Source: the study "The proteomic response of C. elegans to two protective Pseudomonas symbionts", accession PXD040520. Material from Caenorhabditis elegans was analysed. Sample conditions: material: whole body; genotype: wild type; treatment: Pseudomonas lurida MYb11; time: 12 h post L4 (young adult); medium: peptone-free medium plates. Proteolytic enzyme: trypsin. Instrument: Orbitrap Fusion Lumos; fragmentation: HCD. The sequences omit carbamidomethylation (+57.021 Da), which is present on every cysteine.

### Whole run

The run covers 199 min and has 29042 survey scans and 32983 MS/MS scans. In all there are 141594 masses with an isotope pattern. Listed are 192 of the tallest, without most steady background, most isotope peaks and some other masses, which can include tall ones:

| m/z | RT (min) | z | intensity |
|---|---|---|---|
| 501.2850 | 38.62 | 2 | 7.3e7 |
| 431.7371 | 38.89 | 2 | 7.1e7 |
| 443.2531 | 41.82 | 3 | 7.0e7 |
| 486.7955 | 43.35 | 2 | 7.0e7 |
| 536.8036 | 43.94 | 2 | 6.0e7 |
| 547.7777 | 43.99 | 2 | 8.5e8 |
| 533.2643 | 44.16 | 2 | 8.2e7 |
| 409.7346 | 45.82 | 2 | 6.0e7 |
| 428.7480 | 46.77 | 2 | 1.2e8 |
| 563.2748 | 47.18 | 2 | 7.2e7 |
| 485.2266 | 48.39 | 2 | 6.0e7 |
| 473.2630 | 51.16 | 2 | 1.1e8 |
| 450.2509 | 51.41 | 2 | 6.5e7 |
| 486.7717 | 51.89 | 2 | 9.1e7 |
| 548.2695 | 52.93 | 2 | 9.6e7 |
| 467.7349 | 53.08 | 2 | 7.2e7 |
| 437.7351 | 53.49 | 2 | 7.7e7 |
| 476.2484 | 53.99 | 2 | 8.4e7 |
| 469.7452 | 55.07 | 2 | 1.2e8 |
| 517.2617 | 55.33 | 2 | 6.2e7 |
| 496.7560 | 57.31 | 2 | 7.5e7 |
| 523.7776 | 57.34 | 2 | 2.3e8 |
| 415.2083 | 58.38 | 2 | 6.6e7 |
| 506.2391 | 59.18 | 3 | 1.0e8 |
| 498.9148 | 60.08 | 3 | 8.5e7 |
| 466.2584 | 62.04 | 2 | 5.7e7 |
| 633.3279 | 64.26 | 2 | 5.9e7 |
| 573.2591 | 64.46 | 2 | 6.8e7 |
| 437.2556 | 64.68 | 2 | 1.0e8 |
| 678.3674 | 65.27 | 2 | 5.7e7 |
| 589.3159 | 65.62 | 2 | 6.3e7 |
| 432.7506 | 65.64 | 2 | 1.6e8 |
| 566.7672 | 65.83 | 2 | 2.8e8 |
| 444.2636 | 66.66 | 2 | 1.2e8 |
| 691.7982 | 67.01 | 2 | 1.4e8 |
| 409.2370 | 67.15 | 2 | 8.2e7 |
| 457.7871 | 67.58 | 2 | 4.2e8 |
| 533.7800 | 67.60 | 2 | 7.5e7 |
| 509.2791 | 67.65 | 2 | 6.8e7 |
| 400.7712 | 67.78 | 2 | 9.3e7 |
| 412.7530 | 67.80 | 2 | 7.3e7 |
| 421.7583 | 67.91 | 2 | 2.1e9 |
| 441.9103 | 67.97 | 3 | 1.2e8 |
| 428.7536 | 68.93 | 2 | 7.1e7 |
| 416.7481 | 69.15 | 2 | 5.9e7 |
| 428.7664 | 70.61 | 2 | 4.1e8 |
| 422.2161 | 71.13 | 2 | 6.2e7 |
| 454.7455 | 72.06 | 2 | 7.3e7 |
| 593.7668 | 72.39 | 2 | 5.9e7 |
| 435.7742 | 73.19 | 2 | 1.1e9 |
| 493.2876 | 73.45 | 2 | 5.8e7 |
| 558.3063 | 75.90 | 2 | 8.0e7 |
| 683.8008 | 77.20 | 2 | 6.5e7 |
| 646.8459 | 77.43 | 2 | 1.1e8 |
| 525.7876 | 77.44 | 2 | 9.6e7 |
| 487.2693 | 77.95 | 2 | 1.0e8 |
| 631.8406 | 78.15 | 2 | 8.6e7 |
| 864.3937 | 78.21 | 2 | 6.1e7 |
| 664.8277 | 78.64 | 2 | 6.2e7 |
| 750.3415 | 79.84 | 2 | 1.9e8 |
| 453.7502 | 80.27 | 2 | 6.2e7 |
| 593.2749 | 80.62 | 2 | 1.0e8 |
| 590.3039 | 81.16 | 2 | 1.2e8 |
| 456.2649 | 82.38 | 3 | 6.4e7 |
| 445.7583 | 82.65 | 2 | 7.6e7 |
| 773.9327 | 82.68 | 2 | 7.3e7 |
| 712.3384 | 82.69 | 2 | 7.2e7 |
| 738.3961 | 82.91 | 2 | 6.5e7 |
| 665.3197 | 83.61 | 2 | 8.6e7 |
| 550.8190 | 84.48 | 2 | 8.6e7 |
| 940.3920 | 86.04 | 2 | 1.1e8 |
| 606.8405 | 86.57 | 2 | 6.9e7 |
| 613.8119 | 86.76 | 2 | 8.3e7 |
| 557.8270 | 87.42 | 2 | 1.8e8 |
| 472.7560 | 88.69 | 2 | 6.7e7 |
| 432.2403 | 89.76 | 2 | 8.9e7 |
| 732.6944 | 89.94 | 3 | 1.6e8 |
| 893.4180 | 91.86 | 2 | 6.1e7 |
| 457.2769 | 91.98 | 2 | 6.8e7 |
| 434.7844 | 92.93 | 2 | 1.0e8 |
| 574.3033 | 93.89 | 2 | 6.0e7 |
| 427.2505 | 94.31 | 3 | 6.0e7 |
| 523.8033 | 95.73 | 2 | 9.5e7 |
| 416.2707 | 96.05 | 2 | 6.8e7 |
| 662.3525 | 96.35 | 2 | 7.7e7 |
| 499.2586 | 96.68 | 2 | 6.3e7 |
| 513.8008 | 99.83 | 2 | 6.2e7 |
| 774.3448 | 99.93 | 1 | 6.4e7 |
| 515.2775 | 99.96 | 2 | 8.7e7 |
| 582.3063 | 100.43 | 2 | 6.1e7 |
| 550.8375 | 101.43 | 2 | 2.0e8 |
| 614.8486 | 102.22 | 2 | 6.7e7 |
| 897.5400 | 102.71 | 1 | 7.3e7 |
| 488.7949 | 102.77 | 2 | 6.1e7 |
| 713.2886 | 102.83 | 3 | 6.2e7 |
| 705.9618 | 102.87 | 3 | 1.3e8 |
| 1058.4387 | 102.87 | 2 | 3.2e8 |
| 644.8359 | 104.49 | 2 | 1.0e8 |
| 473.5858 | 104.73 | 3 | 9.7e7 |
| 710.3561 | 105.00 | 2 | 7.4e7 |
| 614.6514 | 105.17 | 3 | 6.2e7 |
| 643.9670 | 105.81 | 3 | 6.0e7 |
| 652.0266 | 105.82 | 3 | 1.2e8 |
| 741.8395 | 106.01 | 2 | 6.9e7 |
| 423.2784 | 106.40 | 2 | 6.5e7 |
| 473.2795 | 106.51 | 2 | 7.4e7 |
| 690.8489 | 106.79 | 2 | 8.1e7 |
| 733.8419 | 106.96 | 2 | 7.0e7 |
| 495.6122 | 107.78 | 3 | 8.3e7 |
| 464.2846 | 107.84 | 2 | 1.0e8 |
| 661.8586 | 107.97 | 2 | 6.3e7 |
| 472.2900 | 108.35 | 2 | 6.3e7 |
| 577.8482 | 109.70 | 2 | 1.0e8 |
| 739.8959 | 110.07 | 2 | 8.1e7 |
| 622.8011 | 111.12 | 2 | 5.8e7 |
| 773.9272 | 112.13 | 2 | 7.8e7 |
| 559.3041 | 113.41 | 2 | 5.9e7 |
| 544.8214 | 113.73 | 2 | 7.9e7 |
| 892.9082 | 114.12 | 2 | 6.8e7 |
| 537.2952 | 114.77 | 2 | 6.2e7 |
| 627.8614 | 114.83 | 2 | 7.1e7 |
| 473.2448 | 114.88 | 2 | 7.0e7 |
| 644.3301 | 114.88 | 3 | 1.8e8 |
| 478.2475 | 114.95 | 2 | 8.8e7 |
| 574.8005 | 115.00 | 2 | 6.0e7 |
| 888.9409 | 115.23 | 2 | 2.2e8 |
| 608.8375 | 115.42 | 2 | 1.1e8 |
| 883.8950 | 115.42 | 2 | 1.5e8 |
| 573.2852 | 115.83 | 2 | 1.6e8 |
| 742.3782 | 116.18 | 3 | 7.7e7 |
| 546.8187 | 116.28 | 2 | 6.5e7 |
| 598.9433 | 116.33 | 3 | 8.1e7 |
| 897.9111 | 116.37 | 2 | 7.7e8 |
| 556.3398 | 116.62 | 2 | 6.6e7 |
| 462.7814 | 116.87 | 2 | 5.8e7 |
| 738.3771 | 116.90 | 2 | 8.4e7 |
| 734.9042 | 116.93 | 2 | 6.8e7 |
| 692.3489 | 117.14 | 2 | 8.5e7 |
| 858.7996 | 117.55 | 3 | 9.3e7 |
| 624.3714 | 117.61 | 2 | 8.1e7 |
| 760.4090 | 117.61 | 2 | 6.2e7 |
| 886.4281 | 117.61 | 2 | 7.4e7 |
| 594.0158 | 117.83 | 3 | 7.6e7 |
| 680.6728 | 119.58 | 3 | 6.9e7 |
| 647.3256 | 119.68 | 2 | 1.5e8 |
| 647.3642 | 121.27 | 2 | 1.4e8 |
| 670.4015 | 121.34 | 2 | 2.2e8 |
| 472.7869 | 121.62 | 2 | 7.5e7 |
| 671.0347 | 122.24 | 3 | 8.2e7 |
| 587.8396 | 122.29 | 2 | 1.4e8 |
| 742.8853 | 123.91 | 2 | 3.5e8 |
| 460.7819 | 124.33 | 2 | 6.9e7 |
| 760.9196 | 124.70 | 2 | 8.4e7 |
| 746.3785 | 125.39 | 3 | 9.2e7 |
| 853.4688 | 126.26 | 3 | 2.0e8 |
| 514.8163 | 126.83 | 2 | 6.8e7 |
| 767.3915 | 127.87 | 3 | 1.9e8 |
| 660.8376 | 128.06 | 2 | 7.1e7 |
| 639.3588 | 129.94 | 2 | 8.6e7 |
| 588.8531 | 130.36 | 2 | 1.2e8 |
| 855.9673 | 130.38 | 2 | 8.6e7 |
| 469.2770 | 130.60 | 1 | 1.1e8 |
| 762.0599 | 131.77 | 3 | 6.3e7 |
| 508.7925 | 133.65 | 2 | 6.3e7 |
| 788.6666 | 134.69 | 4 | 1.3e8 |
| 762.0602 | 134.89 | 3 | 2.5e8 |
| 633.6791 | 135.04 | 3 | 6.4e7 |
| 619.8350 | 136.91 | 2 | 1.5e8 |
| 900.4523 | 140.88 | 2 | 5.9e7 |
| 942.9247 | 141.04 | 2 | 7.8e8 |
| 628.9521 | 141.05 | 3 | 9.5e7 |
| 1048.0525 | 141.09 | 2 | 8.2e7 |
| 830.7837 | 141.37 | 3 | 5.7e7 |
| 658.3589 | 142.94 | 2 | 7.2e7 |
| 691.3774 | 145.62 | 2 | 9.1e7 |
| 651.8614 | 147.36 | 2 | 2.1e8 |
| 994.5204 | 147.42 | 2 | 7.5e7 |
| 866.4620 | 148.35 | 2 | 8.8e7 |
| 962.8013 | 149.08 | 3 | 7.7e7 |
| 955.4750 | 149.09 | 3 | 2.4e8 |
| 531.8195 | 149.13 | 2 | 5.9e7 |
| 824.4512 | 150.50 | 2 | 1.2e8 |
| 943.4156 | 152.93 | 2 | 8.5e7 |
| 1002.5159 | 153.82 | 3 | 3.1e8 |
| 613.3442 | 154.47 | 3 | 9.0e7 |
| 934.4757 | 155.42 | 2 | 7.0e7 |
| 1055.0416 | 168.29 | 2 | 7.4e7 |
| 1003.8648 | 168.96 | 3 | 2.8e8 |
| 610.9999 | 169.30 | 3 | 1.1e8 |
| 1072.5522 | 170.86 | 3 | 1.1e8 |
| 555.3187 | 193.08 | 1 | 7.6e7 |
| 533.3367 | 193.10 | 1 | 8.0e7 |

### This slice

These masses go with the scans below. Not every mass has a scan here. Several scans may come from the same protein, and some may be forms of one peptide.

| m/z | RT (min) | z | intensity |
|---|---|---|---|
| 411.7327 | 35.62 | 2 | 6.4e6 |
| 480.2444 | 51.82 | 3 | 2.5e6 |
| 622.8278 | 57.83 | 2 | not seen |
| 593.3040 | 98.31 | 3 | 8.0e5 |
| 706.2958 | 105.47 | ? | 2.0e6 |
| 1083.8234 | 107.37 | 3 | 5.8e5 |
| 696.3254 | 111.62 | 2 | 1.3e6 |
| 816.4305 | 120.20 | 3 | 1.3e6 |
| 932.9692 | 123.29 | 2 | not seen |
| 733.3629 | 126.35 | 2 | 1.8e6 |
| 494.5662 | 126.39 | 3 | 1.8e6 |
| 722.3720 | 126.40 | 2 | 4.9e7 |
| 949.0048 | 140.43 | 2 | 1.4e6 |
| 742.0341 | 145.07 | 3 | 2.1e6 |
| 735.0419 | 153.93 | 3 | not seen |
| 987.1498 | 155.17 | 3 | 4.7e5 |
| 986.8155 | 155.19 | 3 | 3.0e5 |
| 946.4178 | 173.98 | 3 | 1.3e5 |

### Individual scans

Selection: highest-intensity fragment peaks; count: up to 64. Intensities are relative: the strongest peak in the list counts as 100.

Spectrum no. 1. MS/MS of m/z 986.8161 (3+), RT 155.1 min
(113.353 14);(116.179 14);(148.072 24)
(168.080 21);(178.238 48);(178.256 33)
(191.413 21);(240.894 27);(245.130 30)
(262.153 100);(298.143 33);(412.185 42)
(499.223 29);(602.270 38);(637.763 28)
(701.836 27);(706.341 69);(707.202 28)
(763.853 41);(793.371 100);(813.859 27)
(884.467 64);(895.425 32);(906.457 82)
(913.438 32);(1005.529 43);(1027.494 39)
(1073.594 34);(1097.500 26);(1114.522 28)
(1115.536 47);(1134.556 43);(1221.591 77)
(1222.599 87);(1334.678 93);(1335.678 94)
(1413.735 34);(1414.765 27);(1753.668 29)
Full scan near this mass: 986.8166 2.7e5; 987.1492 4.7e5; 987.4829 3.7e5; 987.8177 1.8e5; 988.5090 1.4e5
Top hit: TTHFDPTLNSPAENVLSEVISSEIDSR, 0.90
Protein: Anaphase-promoting complex subunit 1 (apc-17, Q17883)
Peak assignments:
mz,ion
262.153,y2
298.143,internal-PAE
412.185,internal-PAEN
602.270,y5-NH3
706.341,y6
793.371,y7
895.425,b8-H2O
906.457,y8
913.438,b8
1005.529,y9
1027.494,b9
1097.500,b10-NH3
1114.522,b10
1134.556,y10
1221.591,y11
1222.599,y11 isotope
1334.678,y12
1335.678,y12 isotope

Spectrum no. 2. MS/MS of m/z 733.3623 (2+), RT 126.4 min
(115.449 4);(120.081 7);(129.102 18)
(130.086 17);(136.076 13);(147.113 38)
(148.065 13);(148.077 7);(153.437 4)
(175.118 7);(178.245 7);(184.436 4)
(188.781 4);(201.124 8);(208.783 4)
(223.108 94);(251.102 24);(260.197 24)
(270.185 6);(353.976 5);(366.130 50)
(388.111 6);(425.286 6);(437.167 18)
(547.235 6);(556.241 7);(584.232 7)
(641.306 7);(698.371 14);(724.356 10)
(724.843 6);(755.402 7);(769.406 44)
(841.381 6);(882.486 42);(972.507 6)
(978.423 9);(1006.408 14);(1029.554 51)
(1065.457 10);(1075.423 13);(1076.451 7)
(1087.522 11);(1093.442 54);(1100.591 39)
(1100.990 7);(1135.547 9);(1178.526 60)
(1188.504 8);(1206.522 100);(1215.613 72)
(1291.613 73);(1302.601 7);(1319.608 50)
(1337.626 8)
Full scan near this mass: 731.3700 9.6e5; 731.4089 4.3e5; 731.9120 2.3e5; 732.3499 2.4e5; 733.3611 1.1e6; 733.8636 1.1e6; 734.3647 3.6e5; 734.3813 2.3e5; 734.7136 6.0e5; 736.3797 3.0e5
Top hit: SYDAFIASESLIK + a sodium ion in place of a proton (+21.982 Da) (site open), 0.90
Protein: Large ribosomal subunit protein uL1 (rpl-10a, Q9N4I4)
Peak assignments:
mz,ion
120.081,imm(F)
129.102,y1-H2O
130.086,y1-NH3
136.076,imm(Y)
147.113,y1
201.124,internal-SL
223.108,a2
251.102,b2
260.197,y2
366.130,b3
437.167,b4
556.241,a5
584.232,b5
698.371,y6
724.356,precursor-H2O++
724.843,precursor-NH3++
769.406,y7
882.486,y8
1006.408,b9
1029.554,y9
1075.423,b10-H2O
1093.442,b10
1100.591,y10
1178.526,a11
1188.504,b11-H2O
1206.522,b11
1215.613,y11
1291.613,a12
1319.608,b12

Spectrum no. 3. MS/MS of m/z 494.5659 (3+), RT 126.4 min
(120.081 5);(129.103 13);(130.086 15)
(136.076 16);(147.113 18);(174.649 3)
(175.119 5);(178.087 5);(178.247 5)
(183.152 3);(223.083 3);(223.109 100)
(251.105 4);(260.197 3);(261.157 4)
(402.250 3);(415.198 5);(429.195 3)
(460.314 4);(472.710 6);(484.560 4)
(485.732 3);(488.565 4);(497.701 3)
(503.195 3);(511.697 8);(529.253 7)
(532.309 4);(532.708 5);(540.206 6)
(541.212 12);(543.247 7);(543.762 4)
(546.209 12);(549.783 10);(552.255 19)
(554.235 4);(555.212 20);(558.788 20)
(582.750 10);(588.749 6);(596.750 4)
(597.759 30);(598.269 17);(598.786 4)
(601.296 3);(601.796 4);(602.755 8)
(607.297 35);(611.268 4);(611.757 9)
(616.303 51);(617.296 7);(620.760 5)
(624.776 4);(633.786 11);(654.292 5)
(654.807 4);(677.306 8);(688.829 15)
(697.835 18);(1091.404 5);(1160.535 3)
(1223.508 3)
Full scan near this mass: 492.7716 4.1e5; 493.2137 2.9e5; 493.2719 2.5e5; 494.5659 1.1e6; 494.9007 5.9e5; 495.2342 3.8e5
Compared with scan 2, this peptide measures about 15.97 Da heavier. Shared peaks include that scan's b2, y1 and y2.
Top hit: SYDAFIASESLIK with a calcium ion in place of two protons (+37.947 Da); the site is not settled, 0.90
Protein: Large ribosomal subunit protein uL1 (rpl-10a, Q9N4I4)
Peak assignments:
mz,ion
120.081,imm(F)
129.103,y1-H2O
130.086,y1-NH3
136.076,imm(Y)
147.113,y1
223.109,a2
251.105,b2
260.197,y2
460.314,y4
488.565,precursor-H2O+++
549.783,y10-H2O++
558.788,y10++
607.297,y11-H2O++
616.303,y11++
688.829,y12-H2O++
697.835,y12++
1091.404,b10-H2O

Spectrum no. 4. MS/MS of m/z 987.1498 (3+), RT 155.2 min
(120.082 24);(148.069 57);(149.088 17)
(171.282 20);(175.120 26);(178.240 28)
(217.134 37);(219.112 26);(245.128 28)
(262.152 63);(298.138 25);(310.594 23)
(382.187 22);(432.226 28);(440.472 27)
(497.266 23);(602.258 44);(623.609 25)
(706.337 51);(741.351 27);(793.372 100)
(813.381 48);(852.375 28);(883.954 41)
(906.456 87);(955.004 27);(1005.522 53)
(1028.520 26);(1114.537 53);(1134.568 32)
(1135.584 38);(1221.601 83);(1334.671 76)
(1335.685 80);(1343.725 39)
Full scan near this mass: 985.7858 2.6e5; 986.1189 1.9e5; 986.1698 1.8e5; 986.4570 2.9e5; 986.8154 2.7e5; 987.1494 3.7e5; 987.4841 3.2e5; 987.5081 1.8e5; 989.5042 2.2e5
Top hit: TTHFDPTLNSPAENVLSEVISSEIDSR selected as M+1, 0.85
Protein: Anaphase-promoting complex subunit 1 (apc-17, Q17883)
Peak assignments:
mz,ion
120.082,imm(F)
175.120,y1
245.128,y2-NH3
262.152,y2
298.138,internal-PAE
602.258,b5
706.337,y6
793.372,y7
906.456,y8
1005.522,y9
1134.568,y10
1221.601,y11
1334.671,y12
1335.685,y12 isotope

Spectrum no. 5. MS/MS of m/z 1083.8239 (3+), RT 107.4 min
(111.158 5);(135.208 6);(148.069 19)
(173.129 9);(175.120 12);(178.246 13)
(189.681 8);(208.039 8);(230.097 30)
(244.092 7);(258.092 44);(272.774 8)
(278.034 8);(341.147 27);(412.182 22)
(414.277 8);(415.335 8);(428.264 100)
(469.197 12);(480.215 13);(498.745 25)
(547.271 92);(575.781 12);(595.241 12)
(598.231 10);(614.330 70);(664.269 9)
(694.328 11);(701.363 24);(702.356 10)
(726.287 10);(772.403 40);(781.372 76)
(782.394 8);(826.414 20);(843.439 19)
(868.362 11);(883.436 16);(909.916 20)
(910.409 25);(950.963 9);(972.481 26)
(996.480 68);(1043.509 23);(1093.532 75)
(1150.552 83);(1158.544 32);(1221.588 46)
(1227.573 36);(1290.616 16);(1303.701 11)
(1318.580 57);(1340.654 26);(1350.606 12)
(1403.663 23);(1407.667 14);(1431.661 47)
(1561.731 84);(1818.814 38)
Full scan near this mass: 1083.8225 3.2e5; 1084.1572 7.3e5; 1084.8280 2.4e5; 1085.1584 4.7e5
Top hit: SLTYVHAAEADCIPCPGGEAGPP[Oxidation]GPDGEPGVR, 0.90
Protein: Nematode cuticle collagen N-terminal domain-containing protein (col-184, Q19470)
Peak assignments:
mz,ion
173.129,a2
175.120,y1
230.097,internal-PC-CO
244.092,internal-GGE
258.092,internal-PC
341.147,internal-PGGE
412.182,internal-PGGEA
428.264,y4
480.215,internal-PP[Oxidation]GPD
498.745,y10++
547.271,y11++
575.781,y12++
598.231,internal-PCPGGE
614.330,y6
701.363,b6
772.403,b7
781.372,y17++
826.414,y8
843.439,b8
883.436,y9
909.916,y19++
972.481,b9
996.480,y10
1043.509,b10
1093.532,y11
1150.552,y12
1158.544,b11
1221.588,y13
1318.580,b12
1403.663,a13
1407.667,y15
1431.661,b13
1561.731,y17
1818.814,y19

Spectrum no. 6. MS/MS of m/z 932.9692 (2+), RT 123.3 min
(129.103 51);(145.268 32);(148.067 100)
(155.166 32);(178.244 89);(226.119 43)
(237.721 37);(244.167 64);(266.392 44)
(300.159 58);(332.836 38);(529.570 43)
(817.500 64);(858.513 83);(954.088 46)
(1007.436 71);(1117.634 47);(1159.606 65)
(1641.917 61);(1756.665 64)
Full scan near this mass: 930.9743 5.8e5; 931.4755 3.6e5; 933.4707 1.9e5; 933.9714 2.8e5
Top hit: GSDDKEEFVPSLFVAPK, 0.60
Protein: Calnexin (cnx-1, P34652), if the peptide is right
Peak assignments:
mz,ion
129.103,y1-H2O
244.167,y2
858.513,y8
1007.436,b9

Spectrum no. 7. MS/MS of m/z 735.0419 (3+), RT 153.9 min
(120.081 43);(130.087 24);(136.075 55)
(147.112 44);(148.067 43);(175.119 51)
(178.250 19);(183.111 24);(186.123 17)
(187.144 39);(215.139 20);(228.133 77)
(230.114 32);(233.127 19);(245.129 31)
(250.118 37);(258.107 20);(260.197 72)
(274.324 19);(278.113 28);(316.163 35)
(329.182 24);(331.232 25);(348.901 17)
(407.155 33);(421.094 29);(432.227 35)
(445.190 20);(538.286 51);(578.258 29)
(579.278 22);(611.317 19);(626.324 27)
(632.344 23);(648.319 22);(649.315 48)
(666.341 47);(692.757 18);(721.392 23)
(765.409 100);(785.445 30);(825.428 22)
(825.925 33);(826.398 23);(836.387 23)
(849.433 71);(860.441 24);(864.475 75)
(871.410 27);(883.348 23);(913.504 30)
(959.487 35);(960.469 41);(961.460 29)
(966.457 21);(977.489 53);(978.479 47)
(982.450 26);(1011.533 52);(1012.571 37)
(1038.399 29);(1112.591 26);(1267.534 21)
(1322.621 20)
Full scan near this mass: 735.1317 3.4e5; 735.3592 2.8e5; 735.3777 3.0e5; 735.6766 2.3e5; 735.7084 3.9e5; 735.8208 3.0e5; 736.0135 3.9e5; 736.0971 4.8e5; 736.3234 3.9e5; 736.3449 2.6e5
Top hit: LNTPFAFDANTFVVQYDIK, 0.99
Protein: Calnexin (cnx-1, P34652)
Peak assignments:
mz,ion
120.081,imm(F)
130.087,y1-NH3
136.075,imm(Y)
147.112,y1
228.133,b2
260.197,y2
316.163,internal-PFA
329.182,b3
407.155,internal-QYD
538.286,y4
578.258,internal-PFAFD
626.324,b6-H2O
649.315,y5-NH3
666.341,y5
765.409,y6
864.475,y7
1011.533,y8
1112.591,y9
1322.621,b12-NH3
Probable co-eluting peptide: SDLEM[Oxidation]QYETLQEELM[Oxidation]ALK (3+, m/z 735.01): y3 331.232, b4 445.190, y7 849.433, b7 883.348, y8 977.489

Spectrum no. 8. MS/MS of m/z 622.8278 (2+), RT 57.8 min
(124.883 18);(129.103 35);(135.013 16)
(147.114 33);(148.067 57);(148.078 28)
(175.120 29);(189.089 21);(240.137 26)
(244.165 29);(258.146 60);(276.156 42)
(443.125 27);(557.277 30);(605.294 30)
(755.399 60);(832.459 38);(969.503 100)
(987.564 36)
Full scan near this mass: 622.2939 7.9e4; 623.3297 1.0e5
Top hit: GRVEDVVVDEK, 0.90
Protein: glucosamine-phosphate N-acetyltransferase (gna-2, G5EC27)
Peak assignments:
mz,ion
129.103,y1-H2O
147.114,y1
258.146,y2-H2O
276.156,y2
557.277,b5
755.399,b7
969.503,b9

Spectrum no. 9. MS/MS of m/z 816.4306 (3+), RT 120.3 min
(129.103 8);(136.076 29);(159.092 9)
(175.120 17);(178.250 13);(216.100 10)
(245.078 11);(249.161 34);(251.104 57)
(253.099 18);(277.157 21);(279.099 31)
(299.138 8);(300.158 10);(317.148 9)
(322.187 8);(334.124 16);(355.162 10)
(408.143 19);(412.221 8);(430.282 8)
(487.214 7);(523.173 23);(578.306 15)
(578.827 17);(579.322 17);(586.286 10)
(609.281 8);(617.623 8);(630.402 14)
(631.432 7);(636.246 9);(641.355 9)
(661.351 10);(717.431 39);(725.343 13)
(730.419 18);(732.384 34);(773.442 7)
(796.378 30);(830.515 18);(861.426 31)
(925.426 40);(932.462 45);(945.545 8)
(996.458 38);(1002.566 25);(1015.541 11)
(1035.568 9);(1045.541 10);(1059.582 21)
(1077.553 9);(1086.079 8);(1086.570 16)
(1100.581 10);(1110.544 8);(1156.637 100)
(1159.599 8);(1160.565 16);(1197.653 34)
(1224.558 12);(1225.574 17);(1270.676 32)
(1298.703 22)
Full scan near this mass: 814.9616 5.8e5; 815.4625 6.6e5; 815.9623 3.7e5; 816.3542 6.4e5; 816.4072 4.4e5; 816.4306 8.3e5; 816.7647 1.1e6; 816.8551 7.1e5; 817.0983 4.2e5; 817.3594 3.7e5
Top hit: LYTNTLVDEKNPGGDISSLALAR, 0.99
Protein: Integrin alpha pat-2 (pat-2, P34446)
Peak assignments:
mz,ion
136.076,imm(Y)
175.120,y1
249.161,a2
277.157,b2
299.138,internal-TNT-H2O
317.148,internal-TNT
430.282,y4
578.827,y12++
630.402,y6
717.431,y7
830.515,y8
945.545,y9
1002.566,y10
1035.568,y20++
1059.582,y11
1077.553,y21-NH3++
1086.079,y21++
1156.637,y12
1159.599,b10-H2O
1270.676,y13
Probable co-eluting peptide: DYEDLAEAM[Oxidation]ANAFR (2+, m/z 816.35): b2 279.099, y2 322.187, b3 408.143, b4 523.173, y5 578.306, y6 725.343, y7 796.378, y8 925.426, y9 996.458

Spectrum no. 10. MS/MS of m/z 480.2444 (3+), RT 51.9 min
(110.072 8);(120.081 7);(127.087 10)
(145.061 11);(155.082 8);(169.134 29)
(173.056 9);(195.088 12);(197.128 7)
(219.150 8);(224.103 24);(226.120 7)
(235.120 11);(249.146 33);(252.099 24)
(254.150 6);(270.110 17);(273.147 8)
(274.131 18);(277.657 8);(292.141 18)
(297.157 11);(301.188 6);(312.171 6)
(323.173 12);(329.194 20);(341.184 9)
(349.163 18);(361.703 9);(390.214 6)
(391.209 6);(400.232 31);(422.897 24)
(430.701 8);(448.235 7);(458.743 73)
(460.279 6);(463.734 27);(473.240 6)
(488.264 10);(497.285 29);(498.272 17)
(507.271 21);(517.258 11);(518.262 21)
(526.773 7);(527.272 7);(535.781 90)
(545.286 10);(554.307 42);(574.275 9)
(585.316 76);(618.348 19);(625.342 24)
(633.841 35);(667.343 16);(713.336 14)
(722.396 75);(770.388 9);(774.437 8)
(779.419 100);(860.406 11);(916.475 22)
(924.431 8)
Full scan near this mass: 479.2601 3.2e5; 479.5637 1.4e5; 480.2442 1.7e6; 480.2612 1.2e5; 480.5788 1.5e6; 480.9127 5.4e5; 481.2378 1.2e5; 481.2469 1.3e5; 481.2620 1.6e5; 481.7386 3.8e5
Top hit: DGPVGPHGPAGPAGPR, 0.99
Protein: Nematode cuticle collagen N-terminal domain-containing protein (col-184, Q19470)
Peak assignments:
mz,ion
110.072,imm(H)
127.087,internal-GP-CO
145.061,a2
155.082,internal-GP
169.134,internal-PV-CO
173.056,b2
195.088,internal-HG
197.128,internal-PV
226.120,internal-GPA
235.120,internal-PH
249.146,y5++
252.099,b3-H2O
254.150,internal-GPV
270.110,b3
277.657,y6++
292.141,internal-GPH
297.157,internal-AGPA
312.171,y3-NH3
323.173,internal-PAGP
329.194,y3
349.163,internal-GPHG
361.703,y8++
390.214,y9++
391.209,internal-VGPH
400.232,y4
422.897,y14+++
458.743,y10++
488.264,internal-PVGPH
497.285,y5
507.271,y11++
527.272,y12-NH3++
535.781,y12++
545.286,internal-PVGPHG
554.307,y6
585.316,y13++
625.342,y7
633.841,y14++
722.396,y8
779.419,y9
916.475,y10
924.431,b11-H2O

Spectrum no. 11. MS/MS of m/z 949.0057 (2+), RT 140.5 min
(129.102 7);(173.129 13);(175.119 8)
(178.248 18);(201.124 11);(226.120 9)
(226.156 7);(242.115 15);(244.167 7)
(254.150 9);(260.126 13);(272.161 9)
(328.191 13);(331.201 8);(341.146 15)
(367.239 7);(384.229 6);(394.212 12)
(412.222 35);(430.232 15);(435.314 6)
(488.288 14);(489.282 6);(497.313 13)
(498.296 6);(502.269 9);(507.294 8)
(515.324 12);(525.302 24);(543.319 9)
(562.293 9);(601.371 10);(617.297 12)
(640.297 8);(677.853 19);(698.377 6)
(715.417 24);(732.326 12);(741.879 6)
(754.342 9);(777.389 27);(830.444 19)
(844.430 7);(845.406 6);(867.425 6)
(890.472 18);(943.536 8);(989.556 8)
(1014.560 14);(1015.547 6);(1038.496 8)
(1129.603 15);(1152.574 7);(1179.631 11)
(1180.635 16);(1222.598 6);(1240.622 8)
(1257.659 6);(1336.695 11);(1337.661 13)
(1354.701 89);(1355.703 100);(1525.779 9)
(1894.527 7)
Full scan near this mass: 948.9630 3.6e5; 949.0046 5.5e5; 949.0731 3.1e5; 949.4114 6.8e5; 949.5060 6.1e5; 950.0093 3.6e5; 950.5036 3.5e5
Top hit: TGTLGLPQDALDNLGNLGK, 0.99
Protein: BPI1 domain-containing protein (CELE_F10D11.6, H9G2Z8)
Peak assignments:
mz,ion
129.102,y1-H2O
226.120,internal-PQ
242.115,b3-H2O
254.150,internal-GTL-H2O
260.126,b3
272.161,internal-GTL
341.146,internal-PQD
412.222,b5-H2O
430.232,b5
488.288,y5
515.324,a6
525.302,b6-H2O
543.319,b6
601.371,y6
640.297,internal-PQDALD
677.853,y13++
698.377,y7-NH3
715.417,y7
830.444,y8
943.536,y9
1014.560,y10
1129.603,y11
1240.622,y12-NH3
1257.659,y12
1336.695,y13-H2O
1337.661,y13-NH3
1354.701,y13
1355.703,y13 isotope

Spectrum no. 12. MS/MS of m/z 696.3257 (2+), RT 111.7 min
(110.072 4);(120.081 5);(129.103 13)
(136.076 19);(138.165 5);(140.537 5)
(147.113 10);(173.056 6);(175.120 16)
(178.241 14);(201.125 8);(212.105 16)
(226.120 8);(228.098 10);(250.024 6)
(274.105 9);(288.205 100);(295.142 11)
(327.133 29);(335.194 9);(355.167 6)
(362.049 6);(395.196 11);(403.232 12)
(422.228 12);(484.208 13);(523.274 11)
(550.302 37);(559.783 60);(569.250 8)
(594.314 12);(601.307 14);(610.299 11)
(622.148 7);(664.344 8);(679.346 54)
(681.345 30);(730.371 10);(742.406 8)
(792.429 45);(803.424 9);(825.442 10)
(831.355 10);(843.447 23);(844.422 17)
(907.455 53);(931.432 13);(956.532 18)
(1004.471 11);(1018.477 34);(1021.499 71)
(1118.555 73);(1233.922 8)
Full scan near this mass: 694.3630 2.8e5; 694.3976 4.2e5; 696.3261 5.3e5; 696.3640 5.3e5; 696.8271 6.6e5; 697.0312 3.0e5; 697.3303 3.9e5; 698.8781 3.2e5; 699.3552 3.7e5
Top hit: GDTPNDLEFDLR, 0.99
Protein: Integrin alpha pat-2 (pat-2, P34446)
Peak assignments:
mz,ion
120.081,imm(F)
173.056,b2
175.120,y1
212.105,internal-PN
274.105,b3
288.205,y2
327.133,internal-PND
403.232,y3
550.302,y4
559.783,y9++
610.299,y10++
679.346,y5
792.429,y6
907.455,y7
1004.471,y8-NH3
1021.499,y8
1118.555,y9

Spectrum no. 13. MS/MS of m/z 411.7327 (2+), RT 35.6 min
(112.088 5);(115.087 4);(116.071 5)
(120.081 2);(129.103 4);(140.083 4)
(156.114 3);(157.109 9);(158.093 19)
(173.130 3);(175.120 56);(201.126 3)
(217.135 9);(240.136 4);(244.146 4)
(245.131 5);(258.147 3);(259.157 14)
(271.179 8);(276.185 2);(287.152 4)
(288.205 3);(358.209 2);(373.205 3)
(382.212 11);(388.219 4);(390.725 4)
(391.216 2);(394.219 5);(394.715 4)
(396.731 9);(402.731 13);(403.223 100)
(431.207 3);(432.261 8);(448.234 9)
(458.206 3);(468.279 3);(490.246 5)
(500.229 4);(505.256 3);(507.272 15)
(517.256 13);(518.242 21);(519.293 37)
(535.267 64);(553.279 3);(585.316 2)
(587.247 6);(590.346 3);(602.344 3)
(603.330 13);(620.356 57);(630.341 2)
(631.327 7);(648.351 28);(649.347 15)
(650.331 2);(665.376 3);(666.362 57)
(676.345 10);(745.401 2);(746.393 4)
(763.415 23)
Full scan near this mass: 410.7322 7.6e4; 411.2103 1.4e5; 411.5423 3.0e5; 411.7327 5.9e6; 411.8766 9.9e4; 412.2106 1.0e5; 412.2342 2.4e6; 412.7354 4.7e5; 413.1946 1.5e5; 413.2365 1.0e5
Top hit: RFSGSIR, 0.99
Protein: Large ribosomal subunit protein uL1 (rpl-10a, Q9N4I4)
Peak assignments:
mz,ion
112.088,imm(R-NH3)
120.081,imm(F)
157.109,y1-H2O
158.093,y1-NH3
173.130,internal-SI-CO
175.120,y1
201.126,internal-SI
240.136,internal-GSI-H2O
258.147,internal-GSI
271.179,y2-NH3
276.185,a2
287.152,b2-NH3
288.205,y2
358.209,y3-NH3
373.205,b3-H2O
391.216,b3
402.731,precursor-H2O++
403.223,precursor-NH3++
431.207,b4-NH3
432.261,y4
448.234,b4
507.272,a5
517.256,b5-H2O
518.242,b5-NH3
519.293,y5
535.267,b5
620.356,a6
630.341,b6-H2O
631.327,b6-NH3
648.351,b6
666.362,y6

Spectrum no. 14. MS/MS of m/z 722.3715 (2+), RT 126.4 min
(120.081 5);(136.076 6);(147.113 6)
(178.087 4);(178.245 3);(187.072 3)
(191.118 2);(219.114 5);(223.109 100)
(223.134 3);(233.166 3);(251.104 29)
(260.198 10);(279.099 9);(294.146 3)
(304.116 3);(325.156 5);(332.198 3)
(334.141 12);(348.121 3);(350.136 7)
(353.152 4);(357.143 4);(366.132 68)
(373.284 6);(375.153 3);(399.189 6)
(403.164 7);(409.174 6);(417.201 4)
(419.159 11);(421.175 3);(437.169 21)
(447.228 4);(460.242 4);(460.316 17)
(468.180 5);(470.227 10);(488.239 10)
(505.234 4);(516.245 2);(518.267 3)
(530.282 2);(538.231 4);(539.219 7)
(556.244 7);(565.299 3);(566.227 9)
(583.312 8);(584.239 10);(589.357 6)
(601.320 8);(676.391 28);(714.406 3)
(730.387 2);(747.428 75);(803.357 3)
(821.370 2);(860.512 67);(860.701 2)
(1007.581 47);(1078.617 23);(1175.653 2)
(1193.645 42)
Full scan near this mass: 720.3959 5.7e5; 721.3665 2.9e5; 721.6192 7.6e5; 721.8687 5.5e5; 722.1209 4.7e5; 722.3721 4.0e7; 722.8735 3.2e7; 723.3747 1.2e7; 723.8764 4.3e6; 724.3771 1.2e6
Compared with scan 2, this peptide measures about 21.98 Da lighter. Shared peaks include that scan's b2, b3, b4, b5, y1 and y2. Moved by the same mass: scan 2's y6 to 676.391, y7 to 747.428, y8 to 860.512, y9 to 1007.581, y10 to 1078.617.
Top hit: SYDAFIASESLIK, 0.99
Protein: Large ribosomal subunit protein uL1 (rpl-10a, Q9N4I4)
Peak assignments:
mz,ion
120.081,imm(F)
136.076,imm(Y)
147.113,y1
187.072,internal-DA
191.118,internal-AF-CO
219.114,internal-AF
223.109,a2
251.104,b2
260.198,y2
279.099,internal-YD
304.116,internal-SES
332.198,internal-AFI
334.141,internal-DAF
348.121,b3-H2O
350.136,internal-YDA
366.132,b3
373.284,y3
375.153,internal-ASES
409.174,a4
417.201,internal-SESL
419.159,b4-H2O
437.169,b4
447.228,internal-DAFI
460.316,y4
556.244,a5
566.227,b5-H2O
584.239,b5
589.357,y5
676.391,y6
747.428,y7
860.512,y8
1007.581,y9
1078.617,y10
1193.645,y11

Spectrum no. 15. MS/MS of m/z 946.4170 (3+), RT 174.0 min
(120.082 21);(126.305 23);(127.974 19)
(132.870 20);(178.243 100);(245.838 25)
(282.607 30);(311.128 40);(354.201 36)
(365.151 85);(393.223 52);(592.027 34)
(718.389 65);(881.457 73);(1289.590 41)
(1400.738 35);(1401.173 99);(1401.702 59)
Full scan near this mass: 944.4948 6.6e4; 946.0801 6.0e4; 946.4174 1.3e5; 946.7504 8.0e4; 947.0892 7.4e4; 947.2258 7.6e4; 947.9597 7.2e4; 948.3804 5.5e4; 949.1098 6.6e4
Top hit: unidentified

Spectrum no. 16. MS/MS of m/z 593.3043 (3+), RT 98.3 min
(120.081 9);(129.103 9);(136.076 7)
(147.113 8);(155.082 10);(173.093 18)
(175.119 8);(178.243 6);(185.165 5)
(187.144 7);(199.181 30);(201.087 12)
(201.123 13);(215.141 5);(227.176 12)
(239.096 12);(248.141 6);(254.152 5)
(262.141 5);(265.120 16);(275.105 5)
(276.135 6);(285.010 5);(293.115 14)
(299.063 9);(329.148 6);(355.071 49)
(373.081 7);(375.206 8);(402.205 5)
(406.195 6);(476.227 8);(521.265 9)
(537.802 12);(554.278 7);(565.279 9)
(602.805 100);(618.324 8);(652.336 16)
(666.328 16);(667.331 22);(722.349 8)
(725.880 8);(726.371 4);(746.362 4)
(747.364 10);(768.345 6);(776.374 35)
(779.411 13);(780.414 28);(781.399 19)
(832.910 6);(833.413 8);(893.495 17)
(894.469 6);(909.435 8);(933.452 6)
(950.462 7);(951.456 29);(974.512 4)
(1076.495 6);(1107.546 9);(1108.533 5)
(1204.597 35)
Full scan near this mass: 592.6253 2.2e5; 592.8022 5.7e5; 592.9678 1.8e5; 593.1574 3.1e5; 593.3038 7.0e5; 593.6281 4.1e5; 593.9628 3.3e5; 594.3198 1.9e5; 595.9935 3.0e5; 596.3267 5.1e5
Top hit: LLSEGAEKDLANFQDK, 0.90
Protein: Calnexin (cnx-1, P34652)
Peak assignments:
mz,ion
120.081,imm(F)
129.103,y1-H2O
147.113,y1
199.181,a2
227.176,b2
262.141,y2
722.349,y6
776.374,y14++
832.910,y15++
833.413,y15++ isotope
950.462,y8
Probable co-eluting peptide: AEQFVPGVGFEADREK (3+, m/z 593.63): b2 201.087, b3 329.148, y5 618.324, y6 747.364, y8 951.456, y10 1107.546, y11 1204.597

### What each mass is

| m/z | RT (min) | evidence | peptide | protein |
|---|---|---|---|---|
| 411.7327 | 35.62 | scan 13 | RFSGSIR | rpl-10a |
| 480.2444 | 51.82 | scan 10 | DGPVGPHGPAGPAGPR | col-184 |
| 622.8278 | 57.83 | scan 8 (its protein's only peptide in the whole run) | GRVEDVVVDEK | gna-2 (rests on one peptide) |
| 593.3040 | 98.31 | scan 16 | LLSEGAEKDLANFQDK | cnx-1 |
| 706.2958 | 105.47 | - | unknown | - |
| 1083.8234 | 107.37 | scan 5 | SLTYVHAAEADCIPCPGGEAGPP[Oxidation]GPDGEPGVR | col-184 |
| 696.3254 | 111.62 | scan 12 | GDTPNDLEFDLR | pat-2 |
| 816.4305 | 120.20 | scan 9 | LYTNTLVDEKNPGGDISSLALAR | pat-2 |
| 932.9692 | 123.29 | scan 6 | GSDDKEEFVPSLFVAPK (uncertain) | cnx-1, if the peptide is right |
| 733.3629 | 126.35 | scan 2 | SYDAFIASESLIK with a sodium ion in place of a proton (+21.982 Da) (unlocalised) | rpl-10a |
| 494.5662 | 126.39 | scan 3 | SYDAFIASESLIK and a calcium ion in place of two protons (+37.947 Da), position not fixed by the fragments | rpl-10a |
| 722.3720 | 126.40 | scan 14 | SYDAFIASESLIK | rpl-10a |
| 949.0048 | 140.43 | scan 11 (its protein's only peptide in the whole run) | TGTLGLPQDALDNLGNLGK | BPI1 domain-containing protein (H9G2Z8) (rests on one peptide) |
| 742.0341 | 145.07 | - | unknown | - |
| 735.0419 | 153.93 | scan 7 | LNTPFAFDANTFVVQYDIK | cnx-1 |
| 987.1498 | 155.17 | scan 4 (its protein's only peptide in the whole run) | TTHFDPTLNSPAENVLSEVISSEIDSR selected as M+1 | apc-17 (rests on one peptide) |
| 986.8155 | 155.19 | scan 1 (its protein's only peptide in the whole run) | TTHFDPTLNSPAENVLSEVISSEIDSR | apc-17 (rests on one peptide) |
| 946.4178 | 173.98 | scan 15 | unknown | - |

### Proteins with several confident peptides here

- Scans 2, 3, 13 and 14: 2 peptides of Large ribosomal subunit protein uL1 (rpl-10a, Q9N4I4). These scans cover residues 47-53 and 105-117 of its 216 residues.
- Scans 5 and 10: 2 peptides of Nematode cuticle collagen N-terminal domain-containing protein (col-184, Q19470). These scans cover residues 132-163 and 193-208 of its 291 residues.
- Scans 7 and 16: 2 peptides of Calnexin (cnx-1, P34652). These scans cover residues 127-145 and 159-174 of its 619 residues. Scan 6 may belong here too.
- Scans 9 and 12: 2 peptides of Integrin alpha pat-2 (pat-2, P34446). These scans cover residues 521-532 and 1098-1120 of its 1226 residues.